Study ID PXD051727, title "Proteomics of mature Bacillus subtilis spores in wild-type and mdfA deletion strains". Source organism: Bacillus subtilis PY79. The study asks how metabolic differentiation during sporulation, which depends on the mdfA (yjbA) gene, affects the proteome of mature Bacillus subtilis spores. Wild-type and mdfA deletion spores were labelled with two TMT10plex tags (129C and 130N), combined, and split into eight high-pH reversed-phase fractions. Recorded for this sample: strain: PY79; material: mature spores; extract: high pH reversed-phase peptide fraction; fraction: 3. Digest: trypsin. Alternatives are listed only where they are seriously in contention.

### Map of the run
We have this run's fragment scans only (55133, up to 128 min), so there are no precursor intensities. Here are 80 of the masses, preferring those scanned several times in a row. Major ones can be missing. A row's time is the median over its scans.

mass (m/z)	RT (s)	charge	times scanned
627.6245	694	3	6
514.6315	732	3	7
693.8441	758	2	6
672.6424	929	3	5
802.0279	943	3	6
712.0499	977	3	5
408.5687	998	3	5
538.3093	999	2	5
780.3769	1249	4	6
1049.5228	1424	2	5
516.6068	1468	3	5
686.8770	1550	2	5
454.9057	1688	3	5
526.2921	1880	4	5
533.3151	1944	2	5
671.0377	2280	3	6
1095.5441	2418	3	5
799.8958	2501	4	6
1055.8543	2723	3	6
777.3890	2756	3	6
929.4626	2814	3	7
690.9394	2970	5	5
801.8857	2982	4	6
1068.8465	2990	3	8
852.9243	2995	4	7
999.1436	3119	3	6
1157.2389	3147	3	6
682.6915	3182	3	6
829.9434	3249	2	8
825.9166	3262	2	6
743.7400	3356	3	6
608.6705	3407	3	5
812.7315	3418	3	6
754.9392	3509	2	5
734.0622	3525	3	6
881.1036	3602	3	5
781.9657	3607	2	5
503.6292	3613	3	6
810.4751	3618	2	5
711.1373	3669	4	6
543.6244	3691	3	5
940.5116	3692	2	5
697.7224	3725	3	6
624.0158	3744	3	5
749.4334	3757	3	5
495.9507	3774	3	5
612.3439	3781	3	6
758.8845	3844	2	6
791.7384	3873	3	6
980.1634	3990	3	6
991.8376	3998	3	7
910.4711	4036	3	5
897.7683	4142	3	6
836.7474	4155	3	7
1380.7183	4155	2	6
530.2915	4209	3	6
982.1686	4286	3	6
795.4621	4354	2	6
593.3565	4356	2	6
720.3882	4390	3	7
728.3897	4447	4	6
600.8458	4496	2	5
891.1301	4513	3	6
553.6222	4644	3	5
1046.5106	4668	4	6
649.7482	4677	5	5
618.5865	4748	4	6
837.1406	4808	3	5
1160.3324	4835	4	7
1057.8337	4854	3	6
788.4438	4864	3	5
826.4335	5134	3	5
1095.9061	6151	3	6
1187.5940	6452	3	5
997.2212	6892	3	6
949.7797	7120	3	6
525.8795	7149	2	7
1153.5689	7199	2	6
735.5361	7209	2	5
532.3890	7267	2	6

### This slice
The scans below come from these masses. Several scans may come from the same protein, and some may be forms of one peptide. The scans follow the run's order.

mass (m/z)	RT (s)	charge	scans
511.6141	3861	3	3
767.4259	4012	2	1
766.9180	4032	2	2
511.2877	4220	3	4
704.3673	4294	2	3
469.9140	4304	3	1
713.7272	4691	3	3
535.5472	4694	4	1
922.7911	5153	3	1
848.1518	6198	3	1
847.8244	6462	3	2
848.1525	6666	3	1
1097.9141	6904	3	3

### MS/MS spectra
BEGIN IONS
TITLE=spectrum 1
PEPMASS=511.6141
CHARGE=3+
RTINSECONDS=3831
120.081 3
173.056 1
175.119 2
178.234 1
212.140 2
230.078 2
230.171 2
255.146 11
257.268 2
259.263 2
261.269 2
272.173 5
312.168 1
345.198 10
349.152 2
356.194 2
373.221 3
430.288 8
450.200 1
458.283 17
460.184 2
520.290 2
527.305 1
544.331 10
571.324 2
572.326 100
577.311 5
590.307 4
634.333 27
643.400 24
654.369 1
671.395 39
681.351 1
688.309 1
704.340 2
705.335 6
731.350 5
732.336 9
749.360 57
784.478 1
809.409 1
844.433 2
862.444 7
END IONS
Interpretation: (+229.16)-DINVIN(+0.98)GGFTPR
Estimated confidence: low
From: Uncharacterized protein YjdH (yjdH, O31649), if the peptide is right
Peak labels: 120.081 [F immonium]; 173.056 [internal N(+0.98)G]; 175.119 [y1+]; 230.078 [internal N(+0.98)GG]; 230.171 [tag ion]; 255.146 [y2-NH3+]; 272.173 [y2+]; 345.198 [b1+]; 356.194 [y3-NH3+]; 373.221 [y3+]; 430.288 [a2+]; 458.283 [b2+]; 520.290 [y4+]; 544.331 [a3+]; 572.326 [b3+]; 577.311 [y5+]; 634.333 [y6+]; 643.400 [a4+]; 654.369 [b4-NH3+]; 671.395 [b4+]; 731.350 [y7-H2O+]; 732.336 [y7-NH3+]; 749.360 [y7+]; 784.478 [b5+]; 844.433 [y8-H2O+]; 862.444 [y8+]

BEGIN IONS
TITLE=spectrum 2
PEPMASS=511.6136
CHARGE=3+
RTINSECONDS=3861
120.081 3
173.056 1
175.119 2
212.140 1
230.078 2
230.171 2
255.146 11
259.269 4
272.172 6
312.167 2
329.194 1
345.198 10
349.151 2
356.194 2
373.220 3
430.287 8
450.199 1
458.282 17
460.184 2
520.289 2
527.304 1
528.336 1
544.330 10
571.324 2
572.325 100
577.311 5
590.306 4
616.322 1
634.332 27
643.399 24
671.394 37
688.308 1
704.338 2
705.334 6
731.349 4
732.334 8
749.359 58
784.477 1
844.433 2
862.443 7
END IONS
Interpretation: (+229.16)-DINVIN(+0.98)GGFTPR
Estimated confidence: low
From: Uncharacterized protein YjdH (yjdH, O31649), if the peptide is right
Peak labels: 120.081 [F immonium]; 173.056 [internal N(+0.98)G]; 175.119 [y1+]; 230.078 [internal N(+0.98)GG]; 230.171 [tag ion]; 255.146 [y2-NH3+]; 272.172 [y2+]; 345.198 [b1+]; 356.194 [y3-NH3+]; 373.220 [y3+]; 430.287 [a2+]; 458.282 [b2+]; 520.289 [y4+]; 544.330 [a3+]; 572.325 [b3+]; 577.311 [y5+]; 616.322 [y6-H2O+]; 634.332 [y6+]; 643.399 [a4+]; 671.394 [b4+]; 731.349 [y7-H2O+]; 732.334 [y7-NH3+]; 749.359 [y7+]; 784.477 [b5+]; 844.433 [y8-H2O+]; 862.443 [y8+]

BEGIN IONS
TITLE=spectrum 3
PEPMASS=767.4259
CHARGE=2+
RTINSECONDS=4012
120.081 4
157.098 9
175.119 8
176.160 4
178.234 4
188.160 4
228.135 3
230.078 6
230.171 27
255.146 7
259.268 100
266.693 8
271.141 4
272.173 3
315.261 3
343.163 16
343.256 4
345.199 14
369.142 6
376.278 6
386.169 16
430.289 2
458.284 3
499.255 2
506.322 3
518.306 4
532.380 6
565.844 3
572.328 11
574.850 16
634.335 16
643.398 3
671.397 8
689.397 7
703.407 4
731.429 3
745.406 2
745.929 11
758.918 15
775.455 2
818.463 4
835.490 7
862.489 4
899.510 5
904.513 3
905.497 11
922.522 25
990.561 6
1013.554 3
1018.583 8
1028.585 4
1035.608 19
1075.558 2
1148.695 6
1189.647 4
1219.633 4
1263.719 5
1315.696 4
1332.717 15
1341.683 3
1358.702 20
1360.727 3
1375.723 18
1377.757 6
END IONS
Interpretation: (+229.16)-DINVIN(+0.98)GGFTPR as its M+1 isotope
Estimated confidence: high
From: Uncharacterized protein YjdH (yjdH, O31649)
Peak labels: 120.081 [F immonium]; 175.119 [y1+]; 230.171 [tag ion]; 255.146 [y2-NH3+]; 272.173 [y2+]; 345.199 [b1+]; 430.289 [a2+]; 458.284 [b2+]; 572.328 [b3+]; 634.335 [y6+]; 643.398 [a4+]; 671.397 [b4+]; 899.510 [b6+]; 1013.554 [b8+]; 1075.558 [y10+]

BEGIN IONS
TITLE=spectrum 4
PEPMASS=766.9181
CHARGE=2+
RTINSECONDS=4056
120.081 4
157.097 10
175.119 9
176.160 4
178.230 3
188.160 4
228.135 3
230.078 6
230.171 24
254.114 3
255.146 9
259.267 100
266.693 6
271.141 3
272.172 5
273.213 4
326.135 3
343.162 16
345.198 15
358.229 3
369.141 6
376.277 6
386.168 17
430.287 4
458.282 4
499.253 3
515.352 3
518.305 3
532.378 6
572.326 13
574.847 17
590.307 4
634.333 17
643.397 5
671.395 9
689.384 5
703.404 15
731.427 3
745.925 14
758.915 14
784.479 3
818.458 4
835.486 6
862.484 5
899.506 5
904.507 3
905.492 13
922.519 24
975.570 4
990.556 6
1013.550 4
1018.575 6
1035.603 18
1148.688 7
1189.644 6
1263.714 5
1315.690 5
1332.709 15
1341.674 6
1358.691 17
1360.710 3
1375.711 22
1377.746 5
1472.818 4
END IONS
Interpretation: (+229.16)-DINVIN(+0.98)GGFTPR
Estimated confidence: very high
From: Uncharacterized protein YjdH (yjdH, O31649)
Peak labels: 120.081 [F immonium]; 175.119 [y1+]; 230.078 [internal N(+0.98)GG]; 230.171 [tag ion]; 255.146 [y2-NH3+]; 272.172 [y2+]; 343.162 [internal IN(+0.98)GG]; 345.198 [b1+]; 430.287 [a2+]; 458.282 [b2+]; 572.326 [b3+]; 634.333 [y6+]; 643.397 [a4+]; 671.395 [b4+]; 784.479 [b5+]; 899.506 [b6+]; 1013.550 [b8+]

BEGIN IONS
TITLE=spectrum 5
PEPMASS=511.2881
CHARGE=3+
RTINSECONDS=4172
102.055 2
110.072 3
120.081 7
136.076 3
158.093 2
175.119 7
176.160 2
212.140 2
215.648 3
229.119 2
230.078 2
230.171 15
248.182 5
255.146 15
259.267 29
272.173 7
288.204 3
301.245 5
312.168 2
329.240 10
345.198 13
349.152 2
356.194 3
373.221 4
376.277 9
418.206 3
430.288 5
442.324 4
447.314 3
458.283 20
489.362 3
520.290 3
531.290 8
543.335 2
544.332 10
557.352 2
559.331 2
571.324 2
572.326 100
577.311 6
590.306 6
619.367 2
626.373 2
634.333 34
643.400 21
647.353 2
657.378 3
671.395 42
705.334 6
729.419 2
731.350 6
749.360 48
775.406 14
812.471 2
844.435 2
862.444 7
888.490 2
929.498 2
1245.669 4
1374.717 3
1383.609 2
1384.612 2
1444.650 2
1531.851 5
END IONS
Against scan 4, the neutral mass is about 0.98 Da lighter. The peaks in common include scan 4's b1+, b2+, b3+, b4+, y1+, y2+ and y6+.
Interpretation: (+229.16)-DINVINGGFTPR
Estimated confidence: very high
From: Uncharacterized protein YjdH (yjdH, O31649)
Peak labels: 120.081 [F immonium]; 158.093 [y1-NH3+]; 175.119 [y1+]; 230.171 [tag ion]; 255.146 [y2-NH3+]; 272.173 [y2+]; 345.198 [b1+]; 356.194 [y3-NH3+]; 373.221 [y3+]; 430.288 [a2+]; 458.283 [b2+]; 520.290 [y4+]; 544.332 [a3+]; 572.326 [b3+]; 577.311 [y5+]; 634.333 [y6+]; 643.400 [a4+]; 671.395 [b4+]; 731.350 [y7-NH3+]; 844.435 [y8-NH3+]; 1531.851 [precursor+]
Probably co-isolated: (+229.16)-DLTTDLIINER, charge 3, m/z 511.29; its peaks: 418.206 [y3+]; 531.290 [y4+]; 559.331 [b3+]; 775.406 [b5+]; 888.490 [b6+]

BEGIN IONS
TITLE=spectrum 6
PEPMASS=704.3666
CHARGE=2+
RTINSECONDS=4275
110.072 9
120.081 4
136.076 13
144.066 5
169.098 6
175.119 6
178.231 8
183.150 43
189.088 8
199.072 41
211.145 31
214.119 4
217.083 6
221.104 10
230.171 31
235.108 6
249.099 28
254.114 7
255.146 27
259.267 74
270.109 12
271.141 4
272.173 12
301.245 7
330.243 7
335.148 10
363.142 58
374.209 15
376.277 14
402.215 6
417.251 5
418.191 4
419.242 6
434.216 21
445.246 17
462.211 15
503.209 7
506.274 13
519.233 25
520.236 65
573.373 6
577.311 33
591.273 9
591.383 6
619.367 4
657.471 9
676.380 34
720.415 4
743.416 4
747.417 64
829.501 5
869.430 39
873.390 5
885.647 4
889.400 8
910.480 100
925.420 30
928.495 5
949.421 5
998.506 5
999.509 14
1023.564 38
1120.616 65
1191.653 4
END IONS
Interpretation: DTAPLYAVASFPR
Estimated confidence: very high
From: Uncharacterized protein YjdH (yjdH, O31649)
Peak labels: 120.081 [F immonium]; 136.076 [Y immonium]; 169.098 [internal AP]; 175.119 [y1+]; 183.150 [internal PL-CO]; 189.088 [a2+]; 199.072 [b2-H2O+]; 211.145 [internal PL]; 217.083 [b2+]; 235.108 [internal YA]; 255.146 [y2-NH3+]; 270.109 [b3-H2O+]; 272.173 [y2+]; 374.209 [y7++]; 402.215 [y3-NH3+]; 419.242 [y3+]; 445.246 [internal APLY]; 506.274 [y4+]; 577.311 [y5+]; 676.380 [y6+]; 747.417 [y7+]; 910.480 [y8+]; 1023.564 [y9+]; 1120.616 [y10+]; 1191.653 [y11+]

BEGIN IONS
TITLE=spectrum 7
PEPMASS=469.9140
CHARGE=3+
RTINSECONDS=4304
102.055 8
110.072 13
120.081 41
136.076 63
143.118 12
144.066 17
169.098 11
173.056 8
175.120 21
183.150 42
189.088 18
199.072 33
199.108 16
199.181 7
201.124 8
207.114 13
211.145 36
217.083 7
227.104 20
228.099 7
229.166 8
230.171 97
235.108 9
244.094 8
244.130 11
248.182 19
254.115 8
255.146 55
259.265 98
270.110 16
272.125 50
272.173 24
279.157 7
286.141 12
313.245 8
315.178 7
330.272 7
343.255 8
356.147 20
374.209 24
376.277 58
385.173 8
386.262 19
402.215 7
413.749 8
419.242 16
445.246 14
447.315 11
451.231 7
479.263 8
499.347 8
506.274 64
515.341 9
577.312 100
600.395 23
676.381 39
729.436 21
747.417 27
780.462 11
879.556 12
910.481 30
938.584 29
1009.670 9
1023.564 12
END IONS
The same neutral mass as scan 6, at another charge and at about the same time. Shared peaks include that scan's y3+, y4+, y5+, y6+, y7+, y7++, y8+ and y9+.
Interpretation: DTAPLYAVASFPR
Estimated confidence: very high
From: Uncharacterized protein YjdH (yjdH, O31649)
Peak labels: 120.081 [F immonium]; 136.076 [Y immonium]; 169.098 [internal AP]; 175.120 [y1+]; 183.150 [internal PL-CO]; 189.088 [a2+]; 199.072 [b2-H2O+]; 207.114 [internal YA-CO]; 211.145 [internal PL]; 217.083 [b2+]; 235.108 [internal YA]; 255.146 [y2-NH3+]; 270.110 [b3-H2O+]; 272.173 [y2+]; 374.209 [y7++]; 385.173 [b4+]; 402.215 [y3-NH3+]; 419.242 [y3+]; 445.246 [internal APLY]; 506.274 [y4+]; 577.312 [y5+]; 676.381 [y6+]; 747.417 [y7+]; 910.481 [y8+]; 1023.564 [y9+]

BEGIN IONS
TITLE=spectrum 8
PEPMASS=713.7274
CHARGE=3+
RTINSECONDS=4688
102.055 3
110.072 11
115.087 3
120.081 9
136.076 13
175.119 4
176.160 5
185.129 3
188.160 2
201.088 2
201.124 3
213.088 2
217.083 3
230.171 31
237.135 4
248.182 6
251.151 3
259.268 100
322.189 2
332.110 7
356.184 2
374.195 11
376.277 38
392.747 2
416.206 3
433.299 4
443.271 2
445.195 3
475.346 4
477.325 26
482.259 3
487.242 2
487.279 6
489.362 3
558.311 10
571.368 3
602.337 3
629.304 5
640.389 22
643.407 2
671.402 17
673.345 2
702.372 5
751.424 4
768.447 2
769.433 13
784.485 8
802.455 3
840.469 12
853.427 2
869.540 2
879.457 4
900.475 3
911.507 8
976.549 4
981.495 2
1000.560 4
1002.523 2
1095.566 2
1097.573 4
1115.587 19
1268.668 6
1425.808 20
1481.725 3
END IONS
Interpretation: VHHIALLTDDIAAEYTK(+229.16)
Estimated confidence: very high
From: Uncharacterized protein YwbC (ywbC, P39586)
Peak labels: 102.055 [E immonium]; 110.072 [H immonium]; 136.076 [Y immonium]; 185.129 [internal IA]; 201.088 [internal AE]; 217.083 [internal TD]; 230.171 [tag ion]; 237.135 [b2+]; 251.151 [internal HI]; 322.189 [internal HIA]; 332.110 [internal TDD]; 356.184 [b3-H2O+]; 374.195 [b3+]; 376.277 [y1+]; 392.747 [b7++]; 443.271 [b8++]; 445.195 [internal LTDD]; 477.325 [y2+]; 487.279 [b4+]; 558.311 [b5+]; 640.389 [y3+]; 643.407 [a6+]; 671.402 [b6+]; 751.424 [y4-H2O+]; 769.433 [y4+]; 784.485 [b7+]; 840.469 [y5+]; 911.507 [y6+]; 1000.560 [b9+]; 1097.573 [b10-H2O+]; 1115.587 [b10+]

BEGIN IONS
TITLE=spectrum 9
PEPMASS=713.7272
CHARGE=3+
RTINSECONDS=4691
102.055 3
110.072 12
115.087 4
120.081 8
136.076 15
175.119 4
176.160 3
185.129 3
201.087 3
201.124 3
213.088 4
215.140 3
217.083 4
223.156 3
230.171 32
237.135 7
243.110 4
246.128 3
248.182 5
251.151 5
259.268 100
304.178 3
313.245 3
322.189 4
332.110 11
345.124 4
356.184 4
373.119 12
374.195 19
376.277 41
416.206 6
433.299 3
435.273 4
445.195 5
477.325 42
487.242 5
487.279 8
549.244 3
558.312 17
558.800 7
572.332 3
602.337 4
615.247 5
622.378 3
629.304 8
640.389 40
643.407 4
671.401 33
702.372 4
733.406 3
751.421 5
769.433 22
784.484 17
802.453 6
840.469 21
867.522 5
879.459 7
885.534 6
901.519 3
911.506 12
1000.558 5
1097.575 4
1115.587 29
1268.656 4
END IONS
Same precursor as scan 8 and at about the same time. The peaks in common include that scan's b9+, b10+, y1+, y2+, y3+, y4+, y5+ and y6+.
Interpretation: VHHIALLTDDIAAEYTK(+229.16)
Estimated confidence: very high
From: Uncharacterized protein YwbC (ywbC, P39586)
Peak labels: 102.055 [E immonium]; 110.072 [H immonium]; 136.076 [Y immonium]; 185.129 [internal IA]; 201.087 [internal AE]; 215.140 [internal LT]; 217.083 [internal TD]; 223.156 [internal HI-CO]; 230.171 [tag ion]; 237.135 [b2+]; 251.151 [internal HI]; 322.189 [internal HIA]; 332.110 [internal TDD]; 356.184 [b3-H2O+]; 374.195 [b3+]; 376.277 [y1+]; 435.273 [internal HIAL]; 445.195 [internal LTDD]; 477.325 [y2+]; 487.279 [b4+]; 558.312 [b5+]; 622.378 [y3-H2O+]; 640.389 [y3+]; 643.407 [a6+]; 671.401 [b6+]; 751.421 [y4-H2O+]; 769.433 [y4+]; 784.484 [b7+]; 840.469 [y5+]; 867.522 [b8-H2O+]; 885.534 [b8+]; 911.506 [y6+]; 1000.558 [b9+]; 1097.575 [b10-H2O+]; 1115.587 [b10+]

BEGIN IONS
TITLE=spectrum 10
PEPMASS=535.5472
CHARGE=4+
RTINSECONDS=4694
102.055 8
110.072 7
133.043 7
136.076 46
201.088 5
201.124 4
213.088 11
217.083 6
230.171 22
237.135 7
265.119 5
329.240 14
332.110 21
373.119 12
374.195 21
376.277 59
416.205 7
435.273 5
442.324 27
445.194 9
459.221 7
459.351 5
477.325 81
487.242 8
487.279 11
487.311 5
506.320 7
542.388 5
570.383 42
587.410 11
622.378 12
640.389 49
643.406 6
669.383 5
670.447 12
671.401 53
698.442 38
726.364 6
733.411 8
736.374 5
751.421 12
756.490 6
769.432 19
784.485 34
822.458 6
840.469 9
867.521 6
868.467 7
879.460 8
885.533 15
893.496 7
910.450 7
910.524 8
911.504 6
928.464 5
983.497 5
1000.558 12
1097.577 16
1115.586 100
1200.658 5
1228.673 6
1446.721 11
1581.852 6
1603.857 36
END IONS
Same neutral mass as scan 9, in a different charge state and at about the same time. Shared peaks include scan 9's b9+, b10+, y1+, y2+, y3+, y4+, y5+ and y6+.
Interpretation: VHHIALLTDDIAAEYTK(+229.16)
Estimated confidence: very high
From: Uncharacterized protein YwbC (ywbC, P39586)
Peak labels: 102.055 [E immonium]; 110.072 [H immonium]; 136.076 [Y immonium]; 201.088 [internal AE]; 217.083 [internal TD]; 230.171 [tag ion]; 237.135 [b2+]; 265.119 [internal YT]; 332.110 [internal TDD]; 374.195 [b3+]; 376.277 [y1+]; 435.273 [internal HIAL]; 445.194 [internal LTDD]; 477.325 [y2+]; 487.279 [b4+]; 622.378 [y3-H2O+]; 640.389 [y3+]; 643.406 [a6+]; 671.401 [b6+]; 751.421 [y4-H2O+]; 756.490 [a7+]; 769.432 [y4+]; 784.485 [b7+]; 822.458 [y5-H2O+]; 840.469 [y5+]; 867.521 [b8-H2O+]; 885.533 [b8+]; 893.496 [y6-H2O+]; 911.504 [y6+]; 1000.558 [b9+]; 1097.577 [b10-H2O+]; 1115.586 [b10+]; 1228.673 [b11+]; 1581.852 [y12+]

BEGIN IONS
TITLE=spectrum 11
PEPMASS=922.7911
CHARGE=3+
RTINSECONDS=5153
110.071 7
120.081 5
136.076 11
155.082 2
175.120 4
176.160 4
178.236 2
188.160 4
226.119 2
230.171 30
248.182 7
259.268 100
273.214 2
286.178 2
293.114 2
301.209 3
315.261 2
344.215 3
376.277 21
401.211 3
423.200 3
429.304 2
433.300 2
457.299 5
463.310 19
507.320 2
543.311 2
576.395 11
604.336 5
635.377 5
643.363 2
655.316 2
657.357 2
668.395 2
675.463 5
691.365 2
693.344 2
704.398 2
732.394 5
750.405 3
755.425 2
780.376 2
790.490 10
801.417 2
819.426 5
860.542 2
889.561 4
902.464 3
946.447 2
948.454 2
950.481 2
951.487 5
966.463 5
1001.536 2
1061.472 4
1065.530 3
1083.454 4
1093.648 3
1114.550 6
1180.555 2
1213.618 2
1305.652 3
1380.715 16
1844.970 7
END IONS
Interpretation: (+229.16)-NIM(+15.99)QSM(+15.99)VDNSYEGFVDVISK(+229.16)
Estimated confidence: high
From: Putative signal peptide peptidase SppA (sppA, O34525)
Peak labels: 120.081 [F immonium]; 136.076 [Y immonium]; 230.171 [tag ion]; 344.215 [b1+]; 376.277 [y1+]; 429.304 [a2+]; 457.299 [b2+]; 463.310 [y2+]; 576.395 [y3+]; 604.336 [b3+]; 668.395 [b4-CH4SO+]; 675.463 [y4+]; 704.398 [a4+]; 732.394 [b4+]; 755.425 [b5-CH4SO+]; 790.490 [y5+]; 801.417 [b5-H2O+]; 819.426 [b5+]; 889.561 [y6+]; 902.464 [b6-CH4SO+]; 948.454 [b6-H2O+]; 966.463 [b6+]; 1001.536 [b7-CH4SO+]; 1065.530 [b7+]; 1093.648 [y8+]; 1180.555 [b8+]

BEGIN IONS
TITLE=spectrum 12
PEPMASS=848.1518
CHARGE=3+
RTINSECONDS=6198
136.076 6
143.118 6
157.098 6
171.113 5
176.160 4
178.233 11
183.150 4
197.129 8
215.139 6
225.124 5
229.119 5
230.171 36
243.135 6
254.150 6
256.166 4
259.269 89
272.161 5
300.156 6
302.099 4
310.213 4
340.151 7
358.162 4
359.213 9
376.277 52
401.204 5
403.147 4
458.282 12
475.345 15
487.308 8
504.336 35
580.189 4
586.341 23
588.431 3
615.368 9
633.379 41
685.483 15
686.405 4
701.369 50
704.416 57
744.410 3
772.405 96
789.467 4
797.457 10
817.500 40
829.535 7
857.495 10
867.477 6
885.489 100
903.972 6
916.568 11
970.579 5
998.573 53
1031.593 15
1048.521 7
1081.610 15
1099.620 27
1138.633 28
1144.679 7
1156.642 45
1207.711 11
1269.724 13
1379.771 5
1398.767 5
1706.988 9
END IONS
Interpretation: (+229.16)-EVQN(+0.98)AILTGIELDVLAEQK(+229.16)
Estimated confidence: very high
From: Uncharacterized protein YutG (yutG, O32124)
Peak labels: 143.118 [internal GI-CO]; 171.113 [internal GI]; 197.129 [internal LT-H2O]; 215.139 [internal LT]; 225.124 [internal IE-H2O]; 229.119 [internal LD]; 230.171 [tag ion]; 243.135 [internal IE]; 254.150 [internal LTG-H2O]; 272.161 [internal LTG]; 300.156 [internal N(+0.98)AI]; 340.151 [internal ELD-H2O]; 358.162 [internal ELD]; 359.213 [b1+]; 376.277 [y1+]; 401.204 [internal TGIE]; 458.282 [b2+]; 487.308 [y2-NH3+]; 504.336 [y2+]; 586.341 [b3+]; 615.368 [y3-H2O+]; 633.379 [y3+]; 686.405 [y4-H2O+]; 701.369 [b4+]; 704.416 [y4+]; 744.410 [a5+]; 772.405 [b5+]; 817.500 [y5+]; 857.495 [a6+]; 867.477 [b6-H2O+]; 885.489 [b6+]; 916.568 [y6+]; 970.579 [a7+]; 998.573 [b7+]; 1031.593 [y7+]; 1081.610 [b8-H2O+]; 1099.620 [b8+]; 1138.633 [b9-H2O+]; 1144.679 [y8+]; 1156.642 [b9+]; 1269.724 [b10+]; 1398.767 [b11+]

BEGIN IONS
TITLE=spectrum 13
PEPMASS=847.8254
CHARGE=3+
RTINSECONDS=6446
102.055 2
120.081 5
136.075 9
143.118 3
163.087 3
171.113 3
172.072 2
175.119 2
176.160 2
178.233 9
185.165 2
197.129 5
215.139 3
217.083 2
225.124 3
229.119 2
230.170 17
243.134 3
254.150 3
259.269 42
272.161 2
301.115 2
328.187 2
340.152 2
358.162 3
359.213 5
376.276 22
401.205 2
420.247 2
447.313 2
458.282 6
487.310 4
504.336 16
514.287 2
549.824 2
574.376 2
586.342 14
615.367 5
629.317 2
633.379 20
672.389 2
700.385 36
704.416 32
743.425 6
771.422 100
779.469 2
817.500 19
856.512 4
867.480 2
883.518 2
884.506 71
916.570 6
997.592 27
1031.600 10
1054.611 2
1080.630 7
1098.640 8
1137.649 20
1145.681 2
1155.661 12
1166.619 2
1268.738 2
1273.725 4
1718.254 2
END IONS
Against scan 12, this peptide measures about 0.98 Da lighter. Shared peaks include scan 12's b3+, y1+, y2+, y3+, y4+, y5+, y6+ and y7+. Shifted by that mass: that scan's b4+ to 700.385, b5+ to 771.422, b6+ to 884.506, b7+ to 997.592, b8+ to 1098.640.
Interpretation: (+229.16)-EVQNAILTGIELDVLAEQK(+229.16)
Estimated confidence: very high
From: Uncharacterized protein YutG (yutG, O32124)
Peak labels: 102.055 [E immonium]; 143.118 [internal GI-CO]; 171.113 [internal GI]; 197.129 [internal LT-H2O]; 215.139 [internal LT]; 225.124 [internal IE-H2O]; 229.119 [internal LD]; 230.170 [tag ion]; 243.134 [internal IE]; 254.150 [internal LTG-H2O]; 272.161 [internal LTG]; 328.187 [internal LDV]; 340.152 [internal ELD-H2O]; 358.162 [internal ELD]; 359.213 [b1+]; 376.276 [y1+]; 401.205 [internal TGIE]; 458.282 [b2+]; 487.310 [y2-NH3+]; 504.336 [y2+]; 586.342 [b3+]; 615.367 [y3-H2O+]; 633.379 [y3+]; 672.389 [a4+]; 700.385 [b4+]; 704.416 [y4+]; 743.425 [a5+]; 771.422 [b5+]; 817.500 [y5+]; 856.512 [a6+]; 867.480 [b6-NH3+]; 884.506 [b6+]; 916.570 [y6+]; 997.592 [b7+]; 1031.600 [y7+]; 1080.630 [b8-H2O+]; 1098.640 [b8+]; 1137.649 [b9-H2O+]; 1155.661 [b9+]; 1268.738 [b10+]; 1273.725 [y9+]

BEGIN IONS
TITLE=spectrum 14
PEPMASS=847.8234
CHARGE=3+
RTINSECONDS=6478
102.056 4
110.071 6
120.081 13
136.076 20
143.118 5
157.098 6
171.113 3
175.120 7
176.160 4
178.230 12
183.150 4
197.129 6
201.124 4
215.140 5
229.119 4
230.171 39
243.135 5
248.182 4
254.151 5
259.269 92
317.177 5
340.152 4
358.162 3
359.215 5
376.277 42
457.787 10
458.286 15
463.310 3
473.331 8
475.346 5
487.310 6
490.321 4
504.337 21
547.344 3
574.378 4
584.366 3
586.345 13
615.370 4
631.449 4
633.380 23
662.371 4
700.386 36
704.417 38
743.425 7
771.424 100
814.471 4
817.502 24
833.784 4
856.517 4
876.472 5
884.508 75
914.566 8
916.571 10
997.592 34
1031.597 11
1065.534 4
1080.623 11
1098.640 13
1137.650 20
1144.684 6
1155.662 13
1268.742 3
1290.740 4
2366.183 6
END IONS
The same precursor as scan 13. The peaks in common include scan 13's b10+, y1+, y2+, y3+, y4+, y5+, y6+ and y7+.
Interpretation: (+229.16)-EVQNAILTGIELDVLAEQK(+229.16)
Estimated confidence: very high
From: Uncharacterized protein YutG (yutG, O32124)
Peak labels: 102.056 [E immonium]; 143.118 [internal GI-CO]; 171.113 [internal GI]; 197.129 [internal LT-H2O]; 201.124 [internal LD-CO]; 215.140 [internal LT]; 229.119 [internal LD]; 230.171 [tag ion]; 243.135 [internal IE]; 340.152 [internal ELD-H2O]; 358.162 [internal ELD]; 359.215 [b1+]; 376.277 [y1+]; 458.286 [b2+]; 487.310 [y2-NH3+]; 504.337 [y2+]; 586.345 [b3+]; 615.370 [y3-H2O+]; 633.380 [y3+]; 700.386 [b4+]; 704.417 [y4+]; 743.425 [a5+]; 771.424 [b5+]; 817.502 [y5+]; 856.517 [a6+]; 884.508 [b6+]; 916.571 [y6+]; 997.592 [b7+]; 1031.597 [y7+]; 1080.623 [b8-H2O+]; 1098.640 [b8+]; 1137.650 [b9-H2O+]; 1144.684 [y8+]; 1155.662 [b9+]; 1268.742 [b10+]

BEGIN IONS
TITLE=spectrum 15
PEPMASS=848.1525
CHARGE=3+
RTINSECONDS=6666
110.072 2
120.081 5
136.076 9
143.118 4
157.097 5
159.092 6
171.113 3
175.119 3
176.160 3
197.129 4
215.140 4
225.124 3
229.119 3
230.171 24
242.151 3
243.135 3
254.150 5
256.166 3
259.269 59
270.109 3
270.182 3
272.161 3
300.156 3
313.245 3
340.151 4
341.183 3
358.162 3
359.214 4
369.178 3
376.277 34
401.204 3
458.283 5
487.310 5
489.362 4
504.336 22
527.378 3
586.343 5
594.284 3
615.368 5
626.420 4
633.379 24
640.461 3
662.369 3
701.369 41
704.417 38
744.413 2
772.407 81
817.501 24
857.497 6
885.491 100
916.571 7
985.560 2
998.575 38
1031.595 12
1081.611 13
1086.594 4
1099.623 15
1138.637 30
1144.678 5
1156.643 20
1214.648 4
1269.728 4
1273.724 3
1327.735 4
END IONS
The same precursor as scan 12, but 8 min later. The peaks in common include scan 12's y1+, y2+, y3+, y4+, y5+, y6+, y7+ and y8+.
Interpretation: (+229.16)-EVQN(+0.98)AILTGIELDVLAEQK(+229.16)
Estimated confidence: very high
From: Uncharacterized protein YutG (yutG, O32124)
Peak labels: 143.118 [internal GI-CO]; 171.113 [internal GI]; 197.129 [internal LT-H2O]; 215.140 [internal LT]; 225.124 [internal IE-H2O]; 229.119 [internal LD]; 230.171 [tag ion]; 243.135 [internal IE]; 254.150 [internal LTG-H2O]; 272.161 [internal LTG]; 300.156 [internal N(+0.98)AI]; 340.151 [internal ELD-H2O]; 358.162 [internal ELD]; 359.214 [b1+]; 376.277 [y1+]; 401.204 [internal TGIE]; 458.283 [b2+]; 487.310 [y2-NH3+]; 504.336 [y2+]; 586.343 [b3+]; 615.368 [y3-H2O+]; 633.379 [y3+]; 701.369 [b4+]; 704.417 [y4+]; 744.413 [a5+]; 772.407 [b5+]; 817.501 [y5+]; 857.497 [a6+]; 885.491 [b6+]; 916.571 [y6+]; 998.575 [b7+]; 1031.595 [y7+]; 1081.611 [b8-H2O+]; 1099.623 [b8+]; 1138.637 [b9-H2O+]; 1144.678 [y8+]; 1156.643 [b9+]; 1269.728 [b10+]; 1273.724 [y9+]

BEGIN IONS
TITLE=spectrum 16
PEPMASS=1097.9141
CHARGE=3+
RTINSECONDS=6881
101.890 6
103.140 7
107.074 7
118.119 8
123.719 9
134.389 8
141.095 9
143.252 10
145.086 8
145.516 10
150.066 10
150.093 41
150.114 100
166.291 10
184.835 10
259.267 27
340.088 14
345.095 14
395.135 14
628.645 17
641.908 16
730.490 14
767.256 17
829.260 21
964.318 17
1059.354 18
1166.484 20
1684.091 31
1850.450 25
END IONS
Interpretation: unknown

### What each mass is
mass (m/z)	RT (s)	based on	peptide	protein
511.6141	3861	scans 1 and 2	(+229.16)-DINVIN(+0.98)GGFTPR (only a guess)	yjdH, if the peptide is right
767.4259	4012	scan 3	(+229.16)-DINVIN(+0.98)GGFTPR as its M+1 isotope	yjdH
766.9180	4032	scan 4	(+229.16)-DINVIN(+0.98)GGFTPR	yjdH
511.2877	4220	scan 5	(+229.16)-DINVINGGFTPR	yjdH
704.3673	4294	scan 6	DTAPLYAVASFPR	yjdH
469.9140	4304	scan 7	DTAPLYAVASFPR	yjdH
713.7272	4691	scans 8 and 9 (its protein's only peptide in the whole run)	VHHIALLTDDIAAEYTK(+229.16)	ywbC (rests on one peptide)
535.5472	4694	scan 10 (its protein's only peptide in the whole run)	VHHIALLTDDIAAEYTK(+229.16)	ywbC (rests on one peptide)
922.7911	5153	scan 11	(+229.16)-NIM(+15.99)QSM(+15.99)VDNSYEGFVDVISK(+229.16)	sppA
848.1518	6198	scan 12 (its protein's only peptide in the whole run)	(+229.16)-EVQN(+0.98)AILTGIELDVLAEQK(+229.16)	yutG (rests on one peptide)
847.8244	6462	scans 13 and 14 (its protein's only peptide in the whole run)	(+229.16)-EVQNAILTGIELDVLAEQK(+229.16)	yutG (rests on one peptide)
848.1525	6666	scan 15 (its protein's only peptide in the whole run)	(+229.16)-EVQN(+0.98)AILTGIELDVLAEQK(+229.16)	yutG (rests on one peptide)
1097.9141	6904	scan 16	not assigned	-

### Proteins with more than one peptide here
- Scans 3, 4, 5, 6 and 7: 2 peptides of Uncharacterized protein YjdH (yjdH, O31649). These scans cover residues 80-104 of its 131 residues. Scans 1 and 2 may belong here too.